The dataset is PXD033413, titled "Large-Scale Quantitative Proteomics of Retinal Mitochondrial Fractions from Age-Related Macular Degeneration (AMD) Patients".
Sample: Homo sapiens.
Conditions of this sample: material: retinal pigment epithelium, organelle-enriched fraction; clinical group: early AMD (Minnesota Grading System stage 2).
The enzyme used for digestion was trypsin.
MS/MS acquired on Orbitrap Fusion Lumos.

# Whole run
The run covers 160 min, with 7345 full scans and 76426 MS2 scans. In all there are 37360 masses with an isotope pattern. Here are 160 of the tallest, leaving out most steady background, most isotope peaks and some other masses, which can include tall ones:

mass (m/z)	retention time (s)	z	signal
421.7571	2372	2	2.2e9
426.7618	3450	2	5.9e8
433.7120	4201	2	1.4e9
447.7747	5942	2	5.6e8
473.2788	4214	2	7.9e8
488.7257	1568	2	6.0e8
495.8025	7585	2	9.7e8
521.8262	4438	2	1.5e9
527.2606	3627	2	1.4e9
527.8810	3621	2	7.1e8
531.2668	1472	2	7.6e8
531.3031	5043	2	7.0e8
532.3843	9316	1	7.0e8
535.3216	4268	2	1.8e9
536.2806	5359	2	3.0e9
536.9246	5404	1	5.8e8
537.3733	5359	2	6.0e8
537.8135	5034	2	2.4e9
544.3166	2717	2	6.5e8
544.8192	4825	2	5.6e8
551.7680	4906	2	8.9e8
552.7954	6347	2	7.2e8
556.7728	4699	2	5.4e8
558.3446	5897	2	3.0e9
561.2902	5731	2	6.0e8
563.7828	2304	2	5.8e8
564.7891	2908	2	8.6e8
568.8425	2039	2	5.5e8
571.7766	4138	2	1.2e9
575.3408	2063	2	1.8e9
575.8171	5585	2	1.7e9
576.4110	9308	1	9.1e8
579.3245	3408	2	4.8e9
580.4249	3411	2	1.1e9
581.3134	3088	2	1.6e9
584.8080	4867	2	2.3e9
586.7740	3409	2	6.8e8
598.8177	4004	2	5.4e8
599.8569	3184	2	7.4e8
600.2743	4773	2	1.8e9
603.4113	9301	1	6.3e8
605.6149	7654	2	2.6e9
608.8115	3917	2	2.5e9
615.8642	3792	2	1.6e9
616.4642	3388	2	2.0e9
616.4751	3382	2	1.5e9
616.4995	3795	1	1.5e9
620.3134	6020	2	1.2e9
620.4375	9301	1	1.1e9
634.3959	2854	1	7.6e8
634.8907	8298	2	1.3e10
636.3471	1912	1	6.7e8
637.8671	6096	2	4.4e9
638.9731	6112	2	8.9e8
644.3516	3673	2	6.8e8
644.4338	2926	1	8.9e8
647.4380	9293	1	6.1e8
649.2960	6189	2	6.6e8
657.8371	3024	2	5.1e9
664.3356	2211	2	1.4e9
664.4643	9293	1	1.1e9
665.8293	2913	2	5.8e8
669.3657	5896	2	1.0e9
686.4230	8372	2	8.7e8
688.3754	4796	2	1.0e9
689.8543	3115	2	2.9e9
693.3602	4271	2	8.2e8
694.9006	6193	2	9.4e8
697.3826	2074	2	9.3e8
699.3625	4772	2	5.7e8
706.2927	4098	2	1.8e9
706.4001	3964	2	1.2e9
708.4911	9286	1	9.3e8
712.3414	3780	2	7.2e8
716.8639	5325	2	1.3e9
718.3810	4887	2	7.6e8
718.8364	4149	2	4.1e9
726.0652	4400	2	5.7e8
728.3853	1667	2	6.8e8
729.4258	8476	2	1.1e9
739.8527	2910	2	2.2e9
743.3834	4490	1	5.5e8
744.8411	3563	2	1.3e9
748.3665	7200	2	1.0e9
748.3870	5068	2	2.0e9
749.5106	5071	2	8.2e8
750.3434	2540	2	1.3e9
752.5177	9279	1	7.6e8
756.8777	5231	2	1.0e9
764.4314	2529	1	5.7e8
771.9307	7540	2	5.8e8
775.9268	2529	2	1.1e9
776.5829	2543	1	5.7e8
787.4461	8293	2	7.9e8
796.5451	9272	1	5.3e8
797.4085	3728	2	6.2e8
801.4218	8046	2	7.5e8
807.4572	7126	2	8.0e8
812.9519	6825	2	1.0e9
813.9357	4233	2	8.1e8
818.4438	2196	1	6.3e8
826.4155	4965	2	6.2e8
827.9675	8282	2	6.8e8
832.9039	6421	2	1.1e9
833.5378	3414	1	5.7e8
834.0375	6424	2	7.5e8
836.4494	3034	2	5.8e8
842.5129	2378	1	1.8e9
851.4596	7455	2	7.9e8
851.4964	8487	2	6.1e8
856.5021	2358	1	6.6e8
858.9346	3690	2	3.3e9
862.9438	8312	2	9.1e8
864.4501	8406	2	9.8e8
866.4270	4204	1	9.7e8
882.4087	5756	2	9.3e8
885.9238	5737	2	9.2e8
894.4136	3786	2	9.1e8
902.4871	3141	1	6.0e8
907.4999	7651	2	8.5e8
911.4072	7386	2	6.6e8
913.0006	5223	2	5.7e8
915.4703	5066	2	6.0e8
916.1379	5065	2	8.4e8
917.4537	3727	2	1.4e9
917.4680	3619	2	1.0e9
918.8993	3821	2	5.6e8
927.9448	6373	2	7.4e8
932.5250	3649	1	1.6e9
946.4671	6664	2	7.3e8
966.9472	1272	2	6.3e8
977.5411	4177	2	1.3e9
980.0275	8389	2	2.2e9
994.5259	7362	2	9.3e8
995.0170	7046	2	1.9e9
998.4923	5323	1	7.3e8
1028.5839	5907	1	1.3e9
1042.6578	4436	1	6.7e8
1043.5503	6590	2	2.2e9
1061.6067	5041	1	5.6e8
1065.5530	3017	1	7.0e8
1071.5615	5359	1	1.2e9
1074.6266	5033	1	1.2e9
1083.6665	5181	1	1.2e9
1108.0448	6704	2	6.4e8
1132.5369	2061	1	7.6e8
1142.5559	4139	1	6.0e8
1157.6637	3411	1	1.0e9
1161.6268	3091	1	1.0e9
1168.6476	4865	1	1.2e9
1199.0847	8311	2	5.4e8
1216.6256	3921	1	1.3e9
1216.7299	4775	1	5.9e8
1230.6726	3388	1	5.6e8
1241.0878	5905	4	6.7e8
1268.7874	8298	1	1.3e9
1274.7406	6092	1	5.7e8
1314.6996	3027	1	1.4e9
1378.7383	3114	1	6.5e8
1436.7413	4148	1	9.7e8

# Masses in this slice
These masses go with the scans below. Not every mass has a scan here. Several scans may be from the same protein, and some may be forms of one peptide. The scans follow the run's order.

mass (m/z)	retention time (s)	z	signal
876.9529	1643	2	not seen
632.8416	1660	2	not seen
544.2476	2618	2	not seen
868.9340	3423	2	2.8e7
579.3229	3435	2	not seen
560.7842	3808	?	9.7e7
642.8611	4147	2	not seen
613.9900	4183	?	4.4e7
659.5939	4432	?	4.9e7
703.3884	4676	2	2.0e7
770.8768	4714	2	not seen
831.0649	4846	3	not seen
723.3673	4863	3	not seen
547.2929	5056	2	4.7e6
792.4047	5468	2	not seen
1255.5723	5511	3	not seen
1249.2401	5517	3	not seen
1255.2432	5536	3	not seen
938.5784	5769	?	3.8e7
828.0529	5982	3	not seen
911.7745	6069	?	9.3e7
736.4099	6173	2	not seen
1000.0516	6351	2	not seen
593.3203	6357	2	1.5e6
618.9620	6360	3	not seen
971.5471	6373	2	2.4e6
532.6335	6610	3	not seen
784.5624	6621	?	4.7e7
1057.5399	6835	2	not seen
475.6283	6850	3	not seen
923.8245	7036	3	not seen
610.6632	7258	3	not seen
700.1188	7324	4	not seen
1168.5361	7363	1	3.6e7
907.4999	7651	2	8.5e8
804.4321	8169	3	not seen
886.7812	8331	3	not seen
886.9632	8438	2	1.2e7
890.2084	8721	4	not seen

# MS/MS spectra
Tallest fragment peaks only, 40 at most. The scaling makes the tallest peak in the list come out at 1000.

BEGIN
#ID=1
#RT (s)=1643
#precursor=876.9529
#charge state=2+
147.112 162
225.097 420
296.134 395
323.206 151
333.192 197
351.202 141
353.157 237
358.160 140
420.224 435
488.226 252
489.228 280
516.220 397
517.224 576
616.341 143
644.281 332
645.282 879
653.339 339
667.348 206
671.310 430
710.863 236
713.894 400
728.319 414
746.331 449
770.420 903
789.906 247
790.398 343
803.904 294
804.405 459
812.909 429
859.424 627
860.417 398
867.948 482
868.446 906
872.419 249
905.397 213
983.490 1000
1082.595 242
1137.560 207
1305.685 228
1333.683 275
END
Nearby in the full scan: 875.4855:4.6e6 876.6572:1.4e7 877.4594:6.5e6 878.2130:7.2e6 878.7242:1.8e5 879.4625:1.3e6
Peptide candidates:
* GPGDSTRPSKPGPVSWK (90%)
Source protein: Protein SCO1 homolog, mitochondrial (SCO1, O75880)
Ion assignments:
  147.112 y1
  333.192 y2
  420.224 y3
  616.341 y5
  770.420 y7
  1082.595 y10
  713.894 y13^2+
  671.310 b7
  983.490 b10
  1137.560 b12
  1333.683 b14
  667.348 b14^2+
  710.863 b15^2+
  803.904 b16^2+
  1305.685 a14
  867.948 parent-18^2+
  868.446 parent-17^2+
  351.202 int. PGPV
  804.405 b16^2+ M+1

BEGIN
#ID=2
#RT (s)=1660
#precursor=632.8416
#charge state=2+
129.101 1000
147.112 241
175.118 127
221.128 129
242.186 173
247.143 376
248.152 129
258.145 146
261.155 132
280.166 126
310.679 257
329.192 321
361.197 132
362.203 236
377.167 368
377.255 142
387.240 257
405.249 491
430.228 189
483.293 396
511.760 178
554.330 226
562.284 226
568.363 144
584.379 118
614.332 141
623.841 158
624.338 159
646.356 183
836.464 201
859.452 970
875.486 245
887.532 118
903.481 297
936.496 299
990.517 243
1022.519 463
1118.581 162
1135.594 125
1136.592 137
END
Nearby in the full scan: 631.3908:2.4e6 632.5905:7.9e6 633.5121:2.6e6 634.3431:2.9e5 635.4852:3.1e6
Peptide candidates:
* TARPPPPWSQK (99%)
Source protein: Protein SCO1 homolog, mitochondrial (SCO1, O75880)
Ion assignments:
  147.112 y1
  362.203 y3
  936.496 y8
  329.192 b3
  310.679 b6^2+
  903.481 b8
  990.517 b9
  1118.581 b10
  129.101 y1-18
  258.145 y2-17
  875.486 a8
  623.841 parent-18^2+
  624.338 parent-18^2+ M+1

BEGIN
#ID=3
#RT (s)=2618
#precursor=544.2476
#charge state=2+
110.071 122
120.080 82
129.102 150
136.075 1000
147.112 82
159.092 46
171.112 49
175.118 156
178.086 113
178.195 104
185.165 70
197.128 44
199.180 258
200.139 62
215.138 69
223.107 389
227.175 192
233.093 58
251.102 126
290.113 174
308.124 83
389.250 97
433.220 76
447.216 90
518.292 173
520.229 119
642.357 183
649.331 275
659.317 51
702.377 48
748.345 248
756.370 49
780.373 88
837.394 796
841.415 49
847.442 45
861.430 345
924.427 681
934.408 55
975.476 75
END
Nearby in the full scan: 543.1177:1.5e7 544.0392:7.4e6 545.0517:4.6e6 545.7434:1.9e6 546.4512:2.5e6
Peptide candidates:
* YSGMMETIR (99%)
Source protein: Unconventional myosin-VIIa (MYO7A, Q13402)
Ion assignments:
  175.118 y1
  389.250 y3
  518.292 y4
  649.331 y5
  780.373 y6
  837.394 y7
  924.427 y8
  251.102 b2
  308.124 b3
  233.093 b2-18
  290.113 b3-18
  223.107 a2
  197.128 int. TI-18
  215.138 int. TI
  136.075 immonium Y

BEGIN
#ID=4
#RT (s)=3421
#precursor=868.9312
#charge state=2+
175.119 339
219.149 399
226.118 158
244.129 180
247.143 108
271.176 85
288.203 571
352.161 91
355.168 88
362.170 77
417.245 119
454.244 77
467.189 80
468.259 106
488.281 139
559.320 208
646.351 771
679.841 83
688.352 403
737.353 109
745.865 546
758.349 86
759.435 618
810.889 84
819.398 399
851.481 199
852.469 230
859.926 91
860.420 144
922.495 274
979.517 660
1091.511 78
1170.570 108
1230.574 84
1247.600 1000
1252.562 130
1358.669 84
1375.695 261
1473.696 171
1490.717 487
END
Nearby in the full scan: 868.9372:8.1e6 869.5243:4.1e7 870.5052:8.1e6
Peptide candidates:
* KMTGSNTEEIDSRIR (35%)
Source protein: Oxidation resistance protein 1 (OXR1, Q8N573), if the peptide is right
Ion assignments:
  175.119 y1
  288.203 y2
  646.351 y5
  759.435 y6
  1091.511 b10
  271.176 y2-17
  1358.669 y12-18
  679.841 y12-18^2+
  352.161 b7-17^2+
  859.926 parent-18^2+
  860.420 parent-17^2+

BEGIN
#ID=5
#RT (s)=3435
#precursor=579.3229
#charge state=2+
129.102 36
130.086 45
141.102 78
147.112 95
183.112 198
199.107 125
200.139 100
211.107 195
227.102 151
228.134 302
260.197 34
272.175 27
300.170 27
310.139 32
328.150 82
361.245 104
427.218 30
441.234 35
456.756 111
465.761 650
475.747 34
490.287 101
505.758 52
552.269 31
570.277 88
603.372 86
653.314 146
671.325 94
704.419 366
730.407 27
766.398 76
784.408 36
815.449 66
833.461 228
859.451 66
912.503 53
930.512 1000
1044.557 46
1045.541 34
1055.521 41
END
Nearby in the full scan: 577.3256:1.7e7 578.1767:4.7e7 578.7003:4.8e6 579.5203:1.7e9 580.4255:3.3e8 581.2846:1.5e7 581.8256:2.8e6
Peptide candidates:
* INPETLETIK (99%)
Source protein: Retinoid isomerohydrolase (RPE65, Q16518)
Ion assignments:
  147.112 y1
  260.197 y2
  361.245 y3
  490.287 y4
  603.372 y5
  704.419 y6
  833.461 y7
  930.512 y8
  465.761 y8^2+
  1044.557 y9
  228.134 b2
  129.102 y1-18
  130.086 y1-17
  815.449 y7-18
  912.503 y8-18
  456.756 y8-18^2+
  211.107 b2-17
  200.139 a2
  199.107 int. PE-28
  227.102 int. PE
  310.139 int. PET-18
  328.150 int. PET
  441.234 int. PETL
  570.277 int. PETLE
  671.325 int. PETLET

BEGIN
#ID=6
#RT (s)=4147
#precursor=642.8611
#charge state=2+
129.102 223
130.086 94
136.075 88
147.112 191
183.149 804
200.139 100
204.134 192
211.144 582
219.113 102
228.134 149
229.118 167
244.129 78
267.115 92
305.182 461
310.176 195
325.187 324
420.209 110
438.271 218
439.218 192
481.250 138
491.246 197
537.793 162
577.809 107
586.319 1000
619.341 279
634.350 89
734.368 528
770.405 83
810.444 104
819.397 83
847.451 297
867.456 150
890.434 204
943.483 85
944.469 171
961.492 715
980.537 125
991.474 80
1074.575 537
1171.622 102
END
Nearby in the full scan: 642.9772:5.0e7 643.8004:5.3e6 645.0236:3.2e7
Peptide candidates:
* LPLNIDKADTGK (99%)
Source protein: Retinoid isomerohydrolase (RPE65, Q16518)
Ion assignments:
  147.112 y1
  204.134 y2
  305.182 y3
  420.209 y4
  491.246 y5
  619.341 y6
  310.176 y6^2+
  734.368 y7
  847.451 y8
  961.492 y9
  481.250 y9^2+
  1074.575 y10
  537.793 y10^2+
  1171.622 y11
  586.319 y11^2+
  211.144 b2
  438.271 b4
  980.537 b9
  129.102 y1-18
  130.086 y1-17
  943.483 y9-18
  944.469 y9-17
  577.809 y11-17^2+
  183.149 a2
  634.350 parent-17^2+
  200.139 int. KA
  228.134 int. LN
  229.118 int. ID
  244.129 int. DK
  325.187 int. PLN

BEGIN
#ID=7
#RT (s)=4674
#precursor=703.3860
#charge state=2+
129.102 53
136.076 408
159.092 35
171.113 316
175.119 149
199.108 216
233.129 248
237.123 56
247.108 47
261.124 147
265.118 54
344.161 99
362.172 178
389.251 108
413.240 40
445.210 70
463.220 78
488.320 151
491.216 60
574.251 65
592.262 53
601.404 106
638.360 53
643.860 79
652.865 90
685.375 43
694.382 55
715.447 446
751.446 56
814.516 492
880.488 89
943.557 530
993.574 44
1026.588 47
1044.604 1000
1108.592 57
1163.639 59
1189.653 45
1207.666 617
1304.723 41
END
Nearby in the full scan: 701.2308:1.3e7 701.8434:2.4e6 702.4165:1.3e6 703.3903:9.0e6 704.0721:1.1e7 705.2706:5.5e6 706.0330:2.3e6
Peptide candidates: unknown

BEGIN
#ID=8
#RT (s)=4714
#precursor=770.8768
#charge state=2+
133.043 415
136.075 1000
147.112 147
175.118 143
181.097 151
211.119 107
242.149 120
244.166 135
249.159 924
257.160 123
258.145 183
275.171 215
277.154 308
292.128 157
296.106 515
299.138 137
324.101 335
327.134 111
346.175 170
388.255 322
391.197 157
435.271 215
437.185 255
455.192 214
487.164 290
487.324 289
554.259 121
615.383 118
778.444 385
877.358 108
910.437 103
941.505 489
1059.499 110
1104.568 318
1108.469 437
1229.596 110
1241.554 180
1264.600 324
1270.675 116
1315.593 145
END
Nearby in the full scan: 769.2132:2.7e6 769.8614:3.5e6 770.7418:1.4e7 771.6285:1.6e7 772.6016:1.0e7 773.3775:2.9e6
Peptide candidates:
* LYC[Carbamidomethyl]YYYQVLQK (99%)
Source protein: Protein O-glucosyltransferase 3 (POGLUT3, Q7Z4H8)
Ion assignments:
  147.112 y1
  275.171 y2
  388.255 y3
  487.324 y4
  615.383 y5
  778.444 y6
  941.505 y7
  1104.568 y8
  1264.600 y9
  277.154 b2
  437.185 b3
  257.160 y2-18
  258.145 y2-17
  249.159 a2
  242.149 int. LQ
  292.128 int. YQ
  296.106 int. YC[Carbamidomethyl]-28
  299.138 int. YY-28
  324.101 int. YC[Carbamidomethyl]
  327.134 int. YY
  391.197 int. YQV
  455.192 int. YYQ
  487.164 int. YC[Carbamidomethyl]Y
  554.259 int. YYQV
  133.043 immonium C(cam)
  136.075 immonium Y

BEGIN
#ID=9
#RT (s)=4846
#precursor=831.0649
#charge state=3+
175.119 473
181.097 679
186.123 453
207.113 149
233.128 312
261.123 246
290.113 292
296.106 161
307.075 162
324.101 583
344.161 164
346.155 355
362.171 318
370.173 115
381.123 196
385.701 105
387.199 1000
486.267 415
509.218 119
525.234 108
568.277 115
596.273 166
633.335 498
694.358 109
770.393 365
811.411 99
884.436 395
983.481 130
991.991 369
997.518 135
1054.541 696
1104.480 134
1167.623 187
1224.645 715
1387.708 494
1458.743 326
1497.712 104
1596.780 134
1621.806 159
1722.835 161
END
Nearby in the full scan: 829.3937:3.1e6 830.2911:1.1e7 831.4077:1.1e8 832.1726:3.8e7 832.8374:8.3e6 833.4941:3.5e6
Peptide candidates:
* YC[Carbamidomethyl]GKPYTYAYGLGLNHFVPDR (99%)
Source protein: Retinoid isomerohydrolase (RPE65, Q16518)
Ion assignments:
  175.119 y1
  387.199 y3
  486.267 y4
  633.335 y5
  770.393 y6
  385.701 y6^2+
  884.436 y7
  997.518 y8
  1054.541 y9
  1167.623 y10
  1224.645 y11
  1387.708 y12
  694.358 y12^2+
  1458.743 y13
  1621.806 y14
  811.411 y14^2+
  991.991 y17^2+
  324.101 b2
  381.123 b3
  509.218 b4
  1104.480 b9
  370.173 y3-17
  983.481 y17-17^2+
  296.106 a2
  186.123 int. GK
  233.128 int. PY-28
  261.123 int. PY
  344.161 int. PYT-18
  346.155 int. C[Carbamidomethyl]GK
  362.171 int. PYT
  525.234 int. PYTY
  596.273 int. PYTYA

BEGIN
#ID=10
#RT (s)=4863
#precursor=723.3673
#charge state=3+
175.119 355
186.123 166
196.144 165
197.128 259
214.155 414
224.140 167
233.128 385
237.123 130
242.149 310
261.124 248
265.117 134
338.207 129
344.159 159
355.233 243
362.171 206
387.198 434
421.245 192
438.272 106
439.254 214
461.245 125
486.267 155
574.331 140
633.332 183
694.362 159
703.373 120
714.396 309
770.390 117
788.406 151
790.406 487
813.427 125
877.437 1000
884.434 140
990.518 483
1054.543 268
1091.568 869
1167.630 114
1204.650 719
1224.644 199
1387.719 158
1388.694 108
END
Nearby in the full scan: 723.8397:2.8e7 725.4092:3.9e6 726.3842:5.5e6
Against scan 9, this peptide measures about 323.09 Da lighter. The peaks in common include that scan's y5, y6, y7, y9, y10, y11, y12 and y12^2+. Shifted by that mass: scan 9's b4 to 186.123 (b2 here).
Peptide candidates:
* GKPYTYAYGLGLNHFVPDR (99%)
Source protein: Retinoid isomerohydrolase (RPE65, Q16518)
Ion assignments:
  175.119 y1
  387.198 y3
  486.267 y4
  633.332 y5
  770.390 y6
  884.434 y7
  1054.543 y9
  1167.630 y10
  1224.644 y11
  1387.719 y12
  694.362 y12^2+
  186.123 b2
  344.159 int. PYT-18
  362.171 int. PYT

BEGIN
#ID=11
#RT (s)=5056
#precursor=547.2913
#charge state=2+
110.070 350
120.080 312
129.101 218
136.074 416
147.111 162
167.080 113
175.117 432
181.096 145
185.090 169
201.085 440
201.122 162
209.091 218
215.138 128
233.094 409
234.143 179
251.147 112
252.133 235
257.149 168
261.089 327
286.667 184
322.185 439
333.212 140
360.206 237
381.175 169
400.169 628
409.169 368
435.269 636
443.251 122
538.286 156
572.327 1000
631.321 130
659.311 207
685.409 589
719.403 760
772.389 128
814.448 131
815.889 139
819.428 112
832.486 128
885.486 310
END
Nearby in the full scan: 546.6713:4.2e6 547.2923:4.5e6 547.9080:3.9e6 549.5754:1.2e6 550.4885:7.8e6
Peptide candidates:
* [Gln->pyro-Glu]-QPAELHLFR (99%)
Source protein: 85/88 kDa calcium-independent phospholipase A2 (PLA2G6, O60733)
Ion assignments:
  175.117 y1
  322.185 y2
  435.269 y3
  572.327 y4
  286.667 y4^2+
  685.409 y5
  814.448 y6
  885.486 y7
  443.251 y7^2+
  209.091 b2
  409.169 b4
  659.311 b6
  772.389 b7
  181.096 a2
  252.133 a3
  381.175 a4
  538.286 parent-18^2+
  201.085 int. AE
  251.147 int. LH
  110.070 immonium H
  120.080 immonium F

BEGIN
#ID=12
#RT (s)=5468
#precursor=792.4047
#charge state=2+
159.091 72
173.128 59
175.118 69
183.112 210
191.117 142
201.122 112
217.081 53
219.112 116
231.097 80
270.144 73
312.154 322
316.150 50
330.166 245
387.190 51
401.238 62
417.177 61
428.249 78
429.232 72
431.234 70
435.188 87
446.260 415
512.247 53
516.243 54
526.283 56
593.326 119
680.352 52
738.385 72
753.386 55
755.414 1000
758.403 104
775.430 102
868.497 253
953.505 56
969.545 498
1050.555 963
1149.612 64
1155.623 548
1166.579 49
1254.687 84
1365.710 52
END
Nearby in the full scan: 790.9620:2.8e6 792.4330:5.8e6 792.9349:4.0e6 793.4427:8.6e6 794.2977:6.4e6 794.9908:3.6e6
Peptide candidates:
* AFTDVPSIQIYSSR (99%)
Source protein: CLIP-associating protein 2 (CLASP2, O75122)
Ion assignments:
  175.118 y1
  512.247 y4
  753.386 y6
  953.505 y8
  1050.555 y9
  1149.612 y10
  1365.710 y12
  219.112 b2
  435.188 b4
  417.177 b4-18
  516.243 b5-18
  191.117 a2
  312.154 int. DVP
  316.150 int. TDV
Looks chimeric with: VTEVWTLPQVAGQR [z=2] - b2 201.122, b3 330.166, b4 429.232, y4 431.234, y7 755.414, y8 868.497, y9 969.545, y10 1155.623, y11 1254.687

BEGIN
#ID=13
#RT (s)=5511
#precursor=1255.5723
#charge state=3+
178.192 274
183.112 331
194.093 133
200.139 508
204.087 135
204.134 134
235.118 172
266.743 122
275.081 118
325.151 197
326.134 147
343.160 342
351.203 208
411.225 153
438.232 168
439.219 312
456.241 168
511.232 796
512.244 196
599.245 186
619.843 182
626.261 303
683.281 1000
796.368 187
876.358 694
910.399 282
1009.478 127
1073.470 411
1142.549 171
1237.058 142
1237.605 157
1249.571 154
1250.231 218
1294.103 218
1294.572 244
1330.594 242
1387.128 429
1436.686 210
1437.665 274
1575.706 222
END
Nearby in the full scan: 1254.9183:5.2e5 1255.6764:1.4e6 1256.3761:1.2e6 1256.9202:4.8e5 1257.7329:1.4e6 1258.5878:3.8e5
Peptide candidates:
* QVDLC[Carbamidomethyl]NYVSVNGATAHPHIENDGTVYNIGN[Deamidated]C[Carbamidomethyl]FGK (90%)
Source protein: Retinoid isomerohydrolase (RPE65, Q16518)
Ion assignments:
  204.134 y2
  351.203 y3
  511.232 y4
  626.261 y5
  683.281 y6
  796.368 y7
  910.399 y8
  1073.470 y9
  1330.594 y12
  1237.058 y23^2+
  1294.103 y24^2+
  1387.128 y26^2+
  1436.686 y27^2+
  343.160 b3
  456.241 b4
  325.151 b3-18
  326.134 b3-17
  438.232 b4-18
  439.219 b4-17
  599.245 b5-17
  876.358 b7-17
  1575.706 b15-17
  200.139 a2
  1249.571 parent-18^3+
  235.118 int. HP
  275.081 int. C[Carbamidomethyl]N

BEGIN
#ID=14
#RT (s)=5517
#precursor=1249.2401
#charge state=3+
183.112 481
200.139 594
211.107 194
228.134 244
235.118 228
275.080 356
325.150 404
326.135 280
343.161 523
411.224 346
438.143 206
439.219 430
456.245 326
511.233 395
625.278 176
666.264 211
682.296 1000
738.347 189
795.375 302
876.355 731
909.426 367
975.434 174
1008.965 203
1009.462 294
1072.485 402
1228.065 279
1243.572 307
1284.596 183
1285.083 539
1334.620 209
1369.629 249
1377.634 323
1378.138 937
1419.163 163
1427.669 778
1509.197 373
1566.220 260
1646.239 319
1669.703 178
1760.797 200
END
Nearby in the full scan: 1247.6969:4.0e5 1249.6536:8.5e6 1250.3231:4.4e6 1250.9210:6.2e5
Peptide candidates:
* QVDLC[Carbamidomethyl]NYVSVNGATAHPHIEND[Dehydrated]GTVYNIGNC[Carbamidomethyl]FGK (25%)
* QVDLC[Carbamidomethyl]NYVSVNGATAHPHIENDGT[Dehydrated]VYNIGNC[Carbamidomethyl]FGK (10%)
These differ only in where the modification sits.
Source protein: Retinoid isomerohydrolase (RPE65, Q16518), if the peptide is right
Ion assignments for the first candidate:
  511.233 y4
  625.278 y5
  682.296 y6
  795.375 y7
  909.426 y8
  1072.485 y9
  1669.703 y15
  1008.965 y18^2+
  1284.596 y24^2+
  1377.634 y26^2+
  228.134 b2
  343.161 b3
  456.245 b4
  1419.163 b26^2+
  211.107 b2-17
  325.150 b3-18
  326.135 b3-17
  439.219 b4-17
  876.355 b7-17
  975.434 b8-17
  200.139 a2
  1243.572 parent-17^3+
  235.118 int. HP
  275.080 int. C[Carbamidomethyl]N
  438.143 int. C[Carbamidomethyl]NY
  1009.462 y18^2+ M+1
  1378.138 y26^2+ M+1

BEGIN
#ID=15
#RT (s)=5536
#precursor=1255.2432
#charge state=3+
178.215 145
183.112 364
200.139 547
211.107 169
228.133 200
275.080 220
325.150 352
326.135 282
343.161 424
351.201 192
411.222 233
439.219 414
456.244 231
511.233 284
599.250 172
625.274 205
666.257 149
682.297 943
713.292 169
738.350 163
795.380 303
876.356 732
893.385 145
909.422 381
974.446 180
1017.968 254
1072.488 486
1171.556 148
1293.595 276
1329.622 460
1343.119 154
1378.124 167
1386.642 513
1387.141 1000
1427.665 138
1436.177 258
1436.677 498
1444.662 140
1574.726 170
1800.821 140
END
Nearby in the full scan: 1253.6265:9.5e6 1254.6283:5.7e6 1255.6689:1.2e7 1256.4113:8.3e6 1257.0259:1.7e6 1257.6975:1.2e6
Against scan 13, the neutral mass is about 0.99 Da lighter. The peaks in common include scan 13's b3, b4, y3 and y4. Shifted by that mass: that scan's y5 to 625.274, y6 to 682.297, y7 to 795.380, y8 to 909.422, y9 to 1072.488.
Peptide candidates:
* QVDLC[Carbamidomethyl]NYVSVNGATAHPHIENDGTVYNIGNC[Carbamidomethyl]FGK (99%)
Source protein: Retinoid isomerohydrolase (RPE65, Q16518)
Ion assignments:
  351.201 y3
  511.233 y4
  625.274 y5
  682.297 y6
  795.380 y7
  909.422 y8
  1072.488 y9
  1171.556 y10
  1329.622 y12
  1444.662 y13
  1800.821 y16
  1017.968 y18^2+
  1293.595 y24^2+
  1343.119 y25^2+
  1386.642 y26^2+
  1436.177 y27^2+
  1574.726 y29^2+
  228.133 b2
  343.161 b3
  456.244 b4
  893.385 b7
  1378.124 y26-17^2+
  1427.665 y27-17^2+
  211.107 b2-17
  325.150 b3-18
  326.135 b3-17
  439.219 b4-17
  599.250 b5-17
  713.292 b6-17
  876.356 b7-17
  974.446 b8-18
  200.139 a2
  275.080 int. C[Carbamidomethyl]N
  1387.141 y26^2+ M+1
  1436.677 y27^2+ M+1

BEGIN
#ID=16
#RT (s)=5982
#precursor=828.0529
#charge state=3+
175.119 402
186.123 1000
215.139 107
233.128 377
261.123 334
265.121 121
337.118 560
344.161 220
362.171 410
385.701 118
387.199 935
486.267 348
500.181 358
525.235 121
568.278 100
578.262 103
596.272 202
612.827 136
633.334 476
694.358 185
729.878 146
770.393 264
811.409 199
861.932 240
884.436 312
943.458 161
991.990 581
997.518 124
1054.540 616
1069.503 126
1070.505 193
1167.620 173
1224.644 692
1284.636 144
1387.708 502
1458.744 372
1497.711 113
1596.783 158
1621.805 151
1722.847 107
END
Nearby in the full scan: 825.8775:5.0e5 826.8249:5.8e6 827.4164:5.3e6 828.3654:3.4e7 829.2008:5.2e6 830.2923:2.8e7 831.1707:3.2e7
Peptide candidates:
* YC[Trioxidation]GKPYTYAYGLGLNHFVPDR (25%)
Source protein: Retinoid isomerohydrolase (RPE65, Q16518), if the peptide is right
Ion assignments:
  175.119 y1
  387.199 y3
  486.267 y4
  633.334 y5
  770.393 y6
  385.701 y6^2+
  884.436 y7
  997.518 y8
  1054.540 y9
  1167.620 y10
  1224.644 y11
  612.827 y11^2+
  1387.708 y12
  694.358 y12^2+
  1458.744 y13
  729.878 y13^2+
  1621.805 y14
  811.409 y14^2+
  1722.847 y15
  861.932 y15^2+
  943.458 y16^2+
  991.990 y17^2+
  500.181 b4
  186.123 int. GK
  233.128 int. PY-28
  261.123 int. PY
  337.118 int. C[Trioxidation]GK
  344.161 int. PYT-18
  362.171 int. PYT
  525.235 int. PYTY
  596.272 int. PYTYA

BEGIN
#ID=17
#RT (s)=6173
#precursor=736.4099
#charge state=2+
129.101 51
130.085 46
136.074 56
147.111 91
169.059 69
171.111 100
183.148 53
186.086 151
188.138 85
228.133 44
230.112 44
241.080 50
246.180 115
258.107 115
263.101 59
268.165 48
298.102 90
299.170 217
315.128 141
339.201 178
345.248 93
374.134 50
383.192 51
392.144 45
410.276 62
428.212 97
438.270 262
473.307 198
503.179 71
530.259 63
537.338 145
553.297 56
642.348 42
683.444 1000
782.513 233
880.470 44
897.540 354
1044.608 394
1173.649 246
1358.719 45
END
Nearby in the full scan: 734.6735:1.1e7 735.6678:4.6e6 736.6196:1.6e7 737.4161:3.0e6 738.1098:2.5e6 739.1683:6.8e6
Peptide candidates:
* LGQEFDVPIGAVVK (99%)
Source protein: Unconventional myosin-VIIa (MYO7A, Q13402)
Ion assignments:
  147.111 y1
  246.180 y2
  345.248 y3
  473.307 y5
  683.444 y7
  782.513 y8
  897.540 y9
  1044.608 y10
  1173.649 y11
  1358.719 y13
  171.111 b2
  299.170 b3
  428.212 b4
  129.101 y1-18
  130.085 y1-17
  642.348 y12-18^2+
  186.086 int. GQ
  228.133 int. GAV
  230.112 int. QE-28
  258.107 int. QE
  263.101 int. FD
  268.165 int. PIG
  315.128 int. GQE
  339.201 int. PIGA
  374.134 int. EFD-18
  392.144 int. EFD
  438.270 int. PIGAV
  537.338 int. PIGAVV

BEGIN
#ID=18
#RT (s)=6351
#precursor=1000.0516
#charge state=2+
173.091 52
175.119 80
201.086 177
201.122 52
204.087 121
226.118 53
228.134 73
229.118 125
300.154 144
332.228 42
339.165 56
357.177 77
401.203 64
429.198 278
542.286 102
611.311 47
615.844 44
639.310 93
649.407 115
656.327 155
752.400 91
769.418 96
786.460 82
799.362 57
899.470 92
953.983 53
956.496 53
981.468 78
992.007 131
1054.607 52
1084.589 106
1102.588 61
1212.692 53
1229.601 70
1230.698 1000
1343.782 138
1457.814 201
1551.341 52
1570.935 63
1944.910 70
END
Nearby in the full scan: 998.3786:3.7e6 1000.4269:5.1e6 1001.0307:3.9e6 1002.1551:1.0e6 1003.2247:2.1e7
Peptide candidates:
* AEVEINIPVTFHGLFK[Carbamidomethyl]K (75%)
Source protein: Retinoid isomerohydrolase (RPE65, Q16518), if the peptide is right
Ion assignments:
  332.228 y2
  649.407 y5
  786.460 y6
  1230.698 y10
  615.844 y10^2+
  1343.782 y11
  1457.814 y12
  1570.935 y13
  201.086 b2
  300.154 b3
  429.198 b4
  542.286 b5
  656.327 b6
  769.418 b7
  1212.692 y10-18
  639.310 b6-17
  752.400 b14-17^2+
  173.091 a2
  401.203 a4
  201.122 int. VT
  228.134 int. IN
  229.118 int. EV
  339.165 int. EIN-18
  357.177 int. EIN

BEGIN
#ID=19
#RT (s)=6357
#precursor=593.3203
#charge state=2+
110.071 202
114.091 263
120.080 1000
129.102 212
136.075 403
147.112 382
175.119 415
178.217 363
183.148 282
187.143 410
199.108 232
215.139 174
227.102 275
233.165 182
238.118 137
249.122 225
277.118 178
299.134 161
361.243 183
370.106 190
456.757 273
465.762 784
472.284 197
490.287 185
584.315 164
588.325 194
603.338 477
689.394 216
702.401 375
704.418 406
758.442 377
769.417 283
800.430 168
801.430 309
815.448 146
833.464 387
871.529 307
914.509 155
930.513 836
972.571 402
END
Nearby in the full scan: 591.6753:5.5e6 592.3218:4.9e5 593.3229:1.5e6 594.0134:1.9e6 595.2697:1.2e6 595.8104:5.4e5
Against scan 5, the neutral mass is about 27.99 Da heavier. Shared peaks include scan 5's y1, y3, y4, y6, y7, y8 and y8^2+.
Peptide candidates:
* [Formyl]-INPETLETIK (85%)
Source protein: Retinoid isomerohydrolase (RPE65, Q16518)
Ion assignments:
  147.112 y1
  361.243 y3
  490.287 y4
  704.418 y6
  833.464 y7
  930.513 y8
  465.762 y8^2+
  129.102 y1-18
  815.448 y7-18
  456.757 y8-18^2+
  238.118 b2-18
  114.091 a1
  584.315 parent-18^2+

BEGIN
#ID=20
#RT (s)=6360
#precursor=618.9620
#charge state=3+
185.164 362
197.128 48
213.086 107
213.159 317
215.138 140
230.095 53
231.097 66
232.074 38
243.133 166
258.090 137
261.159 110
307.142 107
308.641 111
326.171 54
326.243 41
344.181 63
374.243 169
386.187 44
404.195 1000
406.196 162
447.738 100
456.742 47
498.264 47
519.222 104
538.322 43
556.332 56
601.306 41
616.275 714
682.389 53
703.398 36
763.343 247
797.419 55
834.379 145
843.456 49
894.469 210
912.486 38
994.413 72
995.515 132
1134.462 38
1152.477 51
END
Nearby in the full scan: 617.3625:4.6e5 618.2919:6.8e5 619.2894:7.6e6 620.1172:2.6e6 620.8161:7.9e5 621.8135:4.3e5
Peptide candidates:
* IVITEFGTC[Carbamidomethyl]AFPDPC[Carbamidomethyl]K (99%)
Source protein: Retinoid isomerohydrolase (RPE65, Q16518)
Ion assignments:
  307.142 y2
  404.195 y3
  519.222 y4
  616.275 y5
  308.641 y5^2+
  763.343 y6
  834.379 y7
  994.413 y8
  1152.477 y10
  213.159 b2
  326.243 b3
  556.332 b5
  703.398 b6
  386.187 y3-18
  1134.462 y10-18
  538.322 b5-18
  843.456 b8-18
  185.164 a2
  197.128 int. IT-18
  213.086 int. PD
  215.138 int. IT
  230.095 int. PC[Carbamidomethyl]-28
  231.097 int. TE
  232.074 int. C[Carbamidomethyl]A
  258.090 int. PC[Carbamidomethyl]
  326.171 int. ITE-18
  344.181 int. ITE

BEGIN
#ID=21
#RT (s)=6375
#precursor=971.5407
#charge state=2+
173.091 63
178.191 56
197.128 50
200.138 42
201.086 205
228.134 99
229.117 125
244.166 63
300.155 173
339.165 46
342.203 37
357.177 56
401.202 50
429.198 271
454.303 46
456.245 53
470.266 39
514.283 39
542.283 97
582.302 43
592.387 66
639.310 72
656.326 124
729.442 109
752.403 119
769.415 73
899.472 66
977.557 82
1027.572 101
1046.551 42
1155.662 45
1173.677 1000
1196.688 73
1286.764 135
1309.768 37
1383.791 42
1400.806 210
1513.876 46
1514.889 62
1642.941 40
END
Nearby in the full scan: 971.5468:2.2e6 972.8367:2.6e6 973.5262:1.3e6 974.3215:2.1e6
Peptide candidates:
* AEVEINIPVTFHGLFKK (99%)
Source protein: Retinoid isomerohydrolase (RPE65, Q16518)
Ion assignments:
  592.387 y5
  729.442 y6
  977.557 y8
  1173.677 y10
  1286.764 y11
  1400.806 y12
  1513.876 y13
  1642.941 y14
  201.086 b2
  300.155 b3
  429.198 b4
  542.283 b5
  656.326 b6
  769.415 b7
  1155.662 y10-18
  1383.791 y12-17
  752.403 b14-17^2+
  173.091 a2
  401.202 a4
  197.128 int. PV
  200.138 int. IN-28
  228.134 int. IN
  229.117 int. EV
  339.165 int. EIN-18
  342.203 int. VEI
  357.177 int. EIN
  456.245 int. VEIN
  582.302 int. PVTFH
  1514.889 y13 M+1

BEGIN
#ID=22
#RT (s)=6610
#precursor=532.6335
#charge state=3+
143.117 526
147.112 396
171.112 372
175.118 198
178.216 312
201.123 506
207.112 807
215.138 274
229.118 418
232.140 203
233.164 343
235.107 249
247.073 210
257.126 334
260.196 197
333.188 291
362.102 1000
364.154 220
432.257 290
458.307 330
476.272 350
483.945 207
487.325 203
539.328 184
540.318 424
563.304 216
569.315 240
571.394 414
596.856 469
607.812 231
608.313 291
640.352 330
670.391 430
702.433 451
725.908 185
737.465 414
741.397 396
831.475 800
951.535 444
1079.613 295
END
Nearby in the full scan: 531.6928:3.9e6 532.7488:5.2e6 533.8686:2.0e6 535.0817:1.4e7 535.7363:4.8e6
Peptide candidates:
* AGQFLDNLHINLLK (99%)
Source protein: UDP-glucose:glycoprotein glucosyltransferase 2 (UGGT2, Q9NYU1)
Ion assignments:
  147.112 y1
  260.196 y2
  487.325 y4
  737.465 y6
  1079.613 y9
  540.318 y9^2+
  596.856 y10^2+
  670.391 y11^2+
  257.126 b3
  725.908 y12-17^2+

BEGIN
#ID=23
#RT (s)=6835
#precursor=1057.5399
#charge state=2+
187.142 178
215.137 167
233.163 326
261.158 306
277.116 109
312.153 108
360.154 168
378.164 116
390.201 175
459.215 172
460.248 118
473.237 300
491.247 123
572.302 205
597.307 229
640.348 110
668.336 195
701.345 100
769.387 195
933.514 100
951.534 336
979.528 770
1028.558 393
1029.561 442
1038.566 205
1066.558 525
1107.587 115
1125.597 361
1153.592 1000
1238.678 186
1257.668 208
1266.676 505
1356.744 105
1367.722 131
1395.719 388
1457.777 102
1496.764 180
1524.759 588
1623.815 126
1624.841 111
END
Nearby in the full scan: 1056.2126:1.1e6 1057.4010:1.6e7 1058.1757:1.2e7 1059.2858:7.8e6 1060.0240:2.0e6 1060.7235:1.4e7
Peptide candidates:
* LFETVEELSSPLTAHVT[Formyl]GR (85%)
Source protein: Retinoid isomerohydrolase (RPE65, Q16518)
Ion assignments:
  460.248 y4
  597.307 y5
  769.387 y7
  979.528 y9
  1066.558 y10
  1153.592 y11
  1266.676 y12
  1395.719 y13
  1524.759 y14
  1623.815 y15
  261.158 b2
  390.201 b3
  491.247 b4
  473.237 b4-18
  572.302 b5-18
  701.345 b6-18
  233.163 a2
  187.142 int. LT-28
  215.137 int. LT
  277.116 int. FE
  360.154 int. FET-18
  378.164 int. FET

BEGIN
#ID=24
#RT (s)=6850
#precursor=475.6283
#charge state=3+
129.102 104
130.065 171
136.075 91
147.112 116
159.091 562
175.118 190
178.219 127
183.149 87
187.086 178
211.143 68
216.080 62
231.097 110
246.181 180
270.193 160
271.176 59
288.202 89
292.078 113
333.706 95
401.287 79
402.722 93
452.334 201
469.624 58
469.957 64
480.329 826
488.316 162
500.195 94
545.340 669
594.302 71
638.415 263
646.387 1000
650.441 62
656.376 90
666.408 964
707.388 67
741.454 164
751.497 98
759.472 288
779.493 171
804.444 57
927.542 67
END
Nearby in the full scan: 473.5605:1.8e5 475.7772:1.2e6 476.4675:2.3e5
Peptide candidates:
* RIPLWLTGSLLR (99%)
Source protein: Retinoid isomerohydrolase (RPE65, Q16518)
Ion assignments:
  175.118 y1
  288.202 y2
  401.287 y3
  488.316 y4
  545.340 y5
  646.387 y6
  759.472 y7
  270.193 b2
  480.329 b4
  666.408 b5
  333.706 b5^2+
  779.493 b6
  271.176 y2-17
  741.454 y7-18
  927.542 y8-18
  452.334 a4
  638.415 a5
  751.497 a6
  469.624 parent-18^3+
  469.957 parent-17^3+
  183.149 int. IP-28
  211.143 int. IP
  159.091 immonium W

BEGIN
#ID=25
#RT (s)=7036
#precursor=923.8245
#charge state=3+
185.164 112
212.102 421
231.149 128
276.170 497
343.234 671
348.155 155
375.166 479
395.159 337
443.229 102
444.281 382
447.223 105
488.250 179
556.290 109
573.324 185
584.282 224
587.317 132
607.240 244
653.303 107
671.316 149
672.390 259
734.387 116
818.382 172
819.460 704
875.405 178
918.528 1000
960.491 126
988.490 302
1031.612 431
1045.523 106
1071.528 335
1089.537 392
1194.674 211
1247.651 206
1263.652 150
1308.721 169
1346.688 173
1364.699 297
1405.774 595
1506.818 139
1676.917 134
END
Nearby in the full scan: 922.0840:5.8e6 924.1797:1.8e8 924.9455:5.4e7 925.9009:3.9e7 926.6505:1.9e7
Peptide candidates:
* FKPSYVHSFGLTPNYIVFVETPVK (99%)
Source protein: Retinoid isomerohydrolase (RPE65, Q16518)
Ion assignments:
  343.234 y3
  444.281 y4
  573.324 y5
  672.390 y6
  819.460 y7
  918.528 y8
  1031.612 y9
  1194.674 y10
  1308.721 y11
  1405.774 y12
  1506.818 y13
  1676.917 y15
  1247.651 y22^2+
  276.170 b2
  1263.652 b11
  1364.699 b12
  443.229 b4-17
  1346.688 b12-18
  212.102 int. PN
  348.155 int. PSY
  375.166 int. PNY
  447.223 int. PSYV
  488.250 int. PNYI
  584.282 int. PSYVH
  587.317 int. PNYIV
  671.316 int. PSYVHS
  734.387 int. PNYIVF

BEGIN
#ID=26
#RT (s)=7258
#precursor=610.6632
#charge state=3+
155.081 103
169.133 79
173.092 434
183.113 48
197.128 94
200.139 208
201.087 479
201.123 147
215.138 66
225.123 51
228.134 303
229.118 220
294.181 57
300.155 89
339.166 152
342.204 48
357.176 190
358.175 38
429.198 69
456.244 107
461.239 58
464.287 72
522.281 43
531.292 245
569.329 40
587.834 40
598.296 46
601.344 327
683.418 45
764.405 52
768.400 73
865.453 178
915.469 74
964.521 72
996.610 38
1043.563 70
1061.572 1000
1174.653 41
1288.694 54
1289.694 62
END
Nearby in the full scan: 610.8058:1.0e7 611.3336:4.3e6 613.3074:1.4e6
Peptide candidates: none found

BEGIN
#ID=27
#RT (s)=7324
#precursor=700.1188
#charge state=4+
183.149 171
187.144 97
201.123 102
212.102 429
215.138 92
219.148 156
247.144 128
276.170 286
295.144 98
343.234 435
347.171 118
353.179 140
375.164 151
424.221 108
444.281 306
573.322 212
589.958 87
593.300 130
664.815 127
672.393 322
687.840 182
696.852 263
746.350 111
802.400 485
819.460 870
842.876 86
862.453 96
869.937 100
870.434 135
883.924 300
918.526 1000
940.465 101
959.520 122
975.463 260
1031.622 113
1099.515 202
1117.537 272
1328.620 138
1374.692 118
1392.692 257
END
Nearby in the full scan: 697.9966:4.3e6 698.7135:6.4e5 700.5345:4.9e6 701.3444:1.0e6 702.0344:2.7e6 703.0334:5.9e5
Peptide candidates:
* FKPS[Formyl]YVHSFGLTPNYIVFVETPVK (15%)
* FKPSYVHS[Formyl]FGLTPNYIVFVETPVK (15%)
* FKPSYVHSFGLT[Formyl]PNYIVFVETPVK (5%)
These differ only in where the modification sits.
Source protein: Retinoid isomerohydrolase (RPE65, Q16518), if the peptide is right
Ion assignments for the first candidate:
  343.234 y3
  444.281 y4
  573.322 y5
  672.393 y6
  819.460 y7
  918.526 y8
  1031.622 y9
  276.170 b2
  1392.692 b12
  696.852 b12^2+
  802.400 b14^2+
  883.924 b15^2+
  940.465 b16^2+
  1374.692 b12-18
  687.840 b12-18^2+
  187.144 int. LT-28
  212.102 int. PN
  215.138 int. LT
  219.148 int. VF-28
  247.144 int. VF
  375.164 int. PNY

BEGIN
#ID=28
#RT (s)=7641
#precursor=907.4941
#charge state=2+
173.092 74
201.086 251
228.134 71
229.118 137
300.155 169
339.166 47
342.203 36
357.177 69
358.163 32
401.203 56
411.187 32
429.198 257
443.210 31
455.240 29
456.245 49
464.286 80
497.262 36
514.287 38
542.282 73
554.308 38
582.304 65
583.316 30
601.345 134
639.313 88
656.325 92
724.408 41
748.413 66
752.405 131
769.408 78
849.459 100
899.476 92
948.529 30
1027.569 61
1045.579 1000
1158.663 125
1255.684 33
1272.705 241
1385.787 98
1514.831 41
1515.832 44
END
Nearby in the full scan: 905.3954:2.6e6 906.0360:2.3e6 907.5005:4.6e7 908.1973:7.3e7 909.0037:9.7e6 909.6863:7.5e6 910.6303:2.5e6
Compared with scan 21, the neutral mass is about 128.09 Da lighter. Shared peaks include scan 21's b2, b3, b4, b5, b6 and b7. Moved by the same mass: scan 21's y5 to 464.286 (y4 here), y6 to 601.345 (y5 here), y8 to 849.459 (y7 here), y10 to 1045.579 (y9 here), y11 to 1158.663 (y10 here).
Peptide candidates:
* AEVEINIPVTFHGLFK (99%)
Source protein: Retinoid isomerohydrolase (RPE65, Q16518)
Ion assignments:
  464.286 y4
  601.345 y5
  748.413 y6
  849.459 y7
  948.529 y8
  1045.579 y9
  1158.663 y10
  1272.705 y11
  1385.787 y12
  1514.831 y13
  201.086 b2
  300.155 b3
  429.198 b4
  542.282 b5
  656.325 b6
  769.408 b7
  1027.569 y9-18
  514.287 y9-18^2+
  1255.684 y11-17
  411.187 b4-18
  173.092 a2
  401.203 a4
  228.134 int. IN
  229.118 int. EV
  339.166 int. EIN-18
  342.203 int. VEI
  357.177 int. EIN
  358.163 int. EVE
  455.240 int. FHGL
  456.245 int. VEIN
  582.304 int. PVTFH
  1515.832 y13 M+1

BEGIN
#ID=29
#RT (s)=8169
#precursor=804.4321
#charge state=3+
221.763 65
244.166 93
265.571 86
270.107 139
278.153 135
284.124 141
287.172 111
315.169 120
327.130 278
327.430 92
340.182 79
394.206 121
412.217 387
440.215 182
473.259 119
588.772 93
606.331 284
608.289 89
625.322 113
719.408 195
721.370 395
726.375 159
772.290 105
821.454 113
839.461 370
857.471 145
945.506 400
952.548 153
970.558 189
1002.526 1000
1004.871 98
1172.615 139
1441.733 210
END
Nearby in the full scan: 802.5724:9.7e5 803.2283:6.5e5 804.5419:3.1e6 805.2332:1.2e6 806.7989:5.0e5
Peptide candidates:
* TGGVQTVTLIPGDGIGPEISAAVMK (90%)
Source protein: Isocitrate dehydrogenase [NAD] subunit alpha, mitochondrial (IDH3A, P50213)
Ion assignments:
  278.153 y2
  606.331 y6
  719.408 y7
  945.506 y9
  473.259 y9^2+
  1002.526 y10
  1172.615 y12
  1441.733 y15
  721.370 y15^2+
  315.169 b4
  857.471 b9
  970.558 b10
  625.322 b7-18
  726.375 b8-18
  839.461 b9-18
  952.548 b10-18
  287.172 a4
  270.107 int. PGD
  284.124 int. GPE
  327.130 int. PGDG
  440.215 int. PGDGI

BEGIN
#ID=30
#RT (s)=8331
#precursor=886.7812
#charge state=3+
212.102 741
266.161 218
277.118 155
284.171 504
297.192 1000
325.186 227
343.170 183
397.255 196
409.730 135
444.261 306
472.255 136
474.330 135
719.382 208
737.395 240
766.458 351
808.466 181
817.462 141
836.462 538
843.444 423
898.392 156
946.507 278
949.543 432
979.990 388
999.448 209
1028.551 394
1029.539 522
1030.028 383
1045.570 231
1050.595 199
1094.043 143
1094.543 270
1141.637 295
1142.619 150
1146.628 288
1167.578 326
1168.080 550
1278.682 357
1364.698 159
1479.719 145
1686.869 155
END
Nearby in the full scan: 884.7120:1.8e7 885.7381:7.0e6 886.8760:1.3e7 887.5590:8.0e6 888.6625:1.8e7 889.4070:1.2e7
Peptide candidates:
* GPGLFEVGSEPFYHLFDGQALLHK (99%)
Source protein: Retinoid isomerohydrolase (RPE65, Q16518)
Ion assignments:
  284.171 y2
  397.255 y3
  766.458 y7
  1028.551 y9
  1141.637 y10
  1278.682 y11
  843.444 y14^2+
  979.990 y17^2+
  1094.043 y19^2+
  1167.578 y20^2+
  212.102 b3
  325.186 b4
  472.255 b5
  266.161 y2-18
  297.192 a4
  444.261 a5
  277.118 int. FE
  1094.543 y19^2+ M+1
  1168.080 y20^2+ M+1

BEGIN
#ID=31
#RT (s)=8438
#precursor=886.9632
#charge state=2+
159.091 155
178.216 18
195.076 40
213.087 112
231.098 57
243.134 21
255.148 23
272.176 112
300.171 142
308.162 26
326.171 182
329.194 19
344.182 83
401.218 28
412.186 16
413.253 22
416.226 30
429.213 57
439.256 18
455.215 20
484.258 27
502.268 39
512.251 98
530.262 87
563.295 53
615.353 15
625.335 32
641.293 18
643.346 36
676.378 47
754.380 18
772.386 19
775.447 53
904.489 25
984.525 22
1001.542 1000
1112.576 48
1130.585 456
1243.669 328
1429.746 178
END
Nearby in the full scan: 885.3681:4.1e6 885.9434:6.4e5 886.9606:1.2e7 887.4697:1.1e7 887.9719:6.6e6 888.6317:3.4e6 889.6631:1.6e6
Peptide candidates:
* ETIWLEPEVLFSGPR (99%)
Source protein: Retinoid isomerohydrolase (RPE65, Q16518)
Ion assignments:
  272.176 y2
  329.194 y3
  416.226 y4
  563.295 y5
  676.378 y6
  775.447 y7
  904.489 y8
  1001.542 y9
  1130.585 y10
  1243.669 y11
  1429.746 y12
  231.098 b2
  344.182 b3
  530.262 b4
  643.346 b5
  772.386 b6
  255.148 y2-17
  1112.576 y10-18
  213.087 b2-18
  326.171 b3-18
  512.251 b4-18
  625.335 b5-18
  754.380 b6-18
  502.268 a4
  615.353 a5
  243.134 int. LE
  300.171 int. IW
  401.218 int. TIW
  413.253 int. IWL
  429.213 int. WLE
  439.256 int. PEVL
  455.215 int. EPEV
  159.091 immonium W

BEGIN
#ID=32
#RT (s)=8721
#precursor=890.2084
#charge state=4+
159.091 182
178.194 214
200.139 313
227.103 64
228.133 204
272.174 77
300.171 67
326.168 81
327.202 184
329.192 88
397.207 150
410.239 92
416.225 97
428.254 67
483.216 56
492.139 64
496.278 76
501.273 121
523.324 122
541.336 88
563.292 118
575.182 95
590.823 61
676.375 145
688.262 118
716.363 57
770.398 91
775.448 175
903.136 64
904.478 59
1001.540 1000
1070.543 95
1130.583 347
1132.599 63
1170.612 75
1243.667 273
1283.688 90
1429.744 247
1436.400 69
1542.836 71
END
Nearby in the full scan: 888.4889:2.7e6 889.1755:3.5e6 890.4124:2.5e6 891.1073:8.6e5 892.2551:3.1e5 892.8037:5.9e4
Compared with scan 31, this peptide measures about 1784.89 Da heavier. The peaks in common include that scan's y5, y6, y7, y8, y9, y10, y11 and y12.
Peptide candidates:
* NLVTLPNTTATAILC[Carbamidomethyl]SDETIWLEPEVLFSGPR (99%)
Source protein: Retinoid isomerohydrolase (RPE65, Q16518)
Ion assignments:
  272.174 y2
  329.192 y3
  416.225 y4
  563.292 y5
  676.375 y6
  775.448 y7
  904.478 y8
  1001.540 y9
  501.273 y9^2+
  1130.583 y10
  1243.667 y11
  1429.744 y12
  1542.836 y13
  228.133 b2
  327.202 b3
  428.254 b4
  541.336 b5
  410.239 b4-18
  523.324 b5-18
  200.139 a2
  227.103 int. EP
  300.171 int. IW
  326.168 int. PEV
  492.139 int. C[Carbamidomethyl]SDE
  159.091 immonium W

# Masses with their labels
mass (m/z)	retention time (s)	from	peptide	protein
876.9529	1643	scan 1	GPGDSTRPSKPGPVSWK	SCO1
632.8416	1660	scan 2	TARPPPPWSQK	SCO1
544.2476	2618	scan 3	YSGMMETIR	MYO7A
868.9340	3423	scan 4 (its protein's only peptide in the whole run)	KMTGSNTEEIDSRIR (only a guess)	OXR1, if the peptide is right (rests on one peptide)
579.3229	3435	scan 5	INPETLETIK	RPE65
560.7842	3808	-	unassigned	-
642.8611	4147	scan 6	LPLNIDKADTGK	RPE65
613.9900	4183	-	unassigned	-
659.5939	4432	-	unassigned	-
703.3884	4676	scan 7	unassigned	-
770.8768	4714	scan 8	LYC[Carbamidomethyl]YYYQVLQK	POGLUT3
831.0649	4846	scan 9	YC[Carbamidomethyl]GKPYTYAYGLGLNHFVPDR	RPE65
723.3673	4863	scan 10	GKPYTYAYGLGLNHFVPDR	RPE65
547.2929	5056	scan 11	[Gln->pyro-Glu]-QPAELHLFR	PLA2G6
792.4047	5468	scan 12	AFTDVPSIQIYSSR	CLASP2
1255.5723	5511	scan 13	QVDLC[Carbamidomethyl]NYVSVNGATAHPHIENDGTVYNIGN[Deamidated]C[Carbamidomethyl]FGK	RPE65
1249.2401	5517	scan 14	QVDLC[Carbamidomethyl]NYVSVNGATAHPHIEND[Dehydrated]GTVYNIGNC[Carbamidomethyl]FGK (only a guess)	RPE65, if the peptide is right
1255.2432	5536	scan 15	QVDLC[Carbamidomethyl]NYVSVNGATAHPHIENDGTVYNIGNC[Carbamidomethyl]FGK	RPE65
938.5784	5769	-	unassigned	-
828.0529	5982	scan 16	YC[Trioxidation]GKPYTYAYGLGLNHFVPDR (only a guess)	RPE65, if the peptide is right
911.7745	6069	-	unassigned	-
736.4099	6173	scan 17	LGQEFDVPIGAVVK	MYO7A
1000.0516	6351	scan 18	AEVEINIPVTFHGLFK[Carbamidomethyl]K (uncertain)	RPE65, if the peptide is right
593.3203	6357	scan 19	[Formyl]-INPETLETIK	RPE65
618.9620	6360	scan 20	IVITEFGTC[Carbamidomethyl]AFPDPC[Carbamidomethyl]K	RPE65
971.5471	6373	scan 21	AEVEINIPVTFHGLFKK	RPE65
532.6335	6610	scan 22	AGQFLDNLHINLLK	UGGT2
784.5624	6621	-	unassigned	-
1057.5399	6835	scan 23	LFETVEELSSPLTAHVT[Formyl]GR	RPE65
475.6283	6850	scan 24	RIPLWLTGSLLR	RPE65
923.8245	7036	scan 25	FKPSYVHSFGLTPNYIVFVETPVK	RPE65
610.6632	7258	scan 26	unassigned	-
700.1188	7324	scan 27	FKPS[Formyl]YVHSFGLTPNYIVFVETPVK (only a guess)	RPE65, if the peptide is right
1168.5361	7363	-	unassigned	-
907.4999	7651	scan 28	AEVEINIPVTFHGLFK	RPE65
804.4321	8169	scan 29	TGGVQTVTLIPGDGIGPEISAAVMK	IDH3A
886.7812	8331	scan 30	GPGLFEVGSEPFYHLFDGQALLHK	RPE65
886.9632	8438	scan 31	ETIWLEPEVLFSGPR	RPE65
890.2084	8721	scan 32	NLVTLPNTTATAILC[Carbamidomethyl]SDETIWLEPEVLFSGPR	RPE65

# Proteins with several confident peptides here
- Scans 1 and 2: 2 peptides of Protein SCO1 homolog, mitochondrial (SCO1, O75880). These scans cover residues 69-96 of its 301 residues.
- Scans 3 and 17: 2 peptides of Unconventional myosin-VIIa (MYO7A, Q13402). These scans cover residues 16-29 and 658-666 of its 2215 residues.
- Scans 5, 6, 9, 10, 13, 15, 19, 20, 21, 23, 24, 25, 28, 30, 31 and 32: 14 peptides of Retinoid isomerohydrolase (RPE65, Q16518). These scans cover residues 15-44, 46-69, 98-113, 155-198, 235-258, 370-413, 426-446 and 516-532 of its 533 residues. Scans 14, 16, 18 and 27 may belong here too.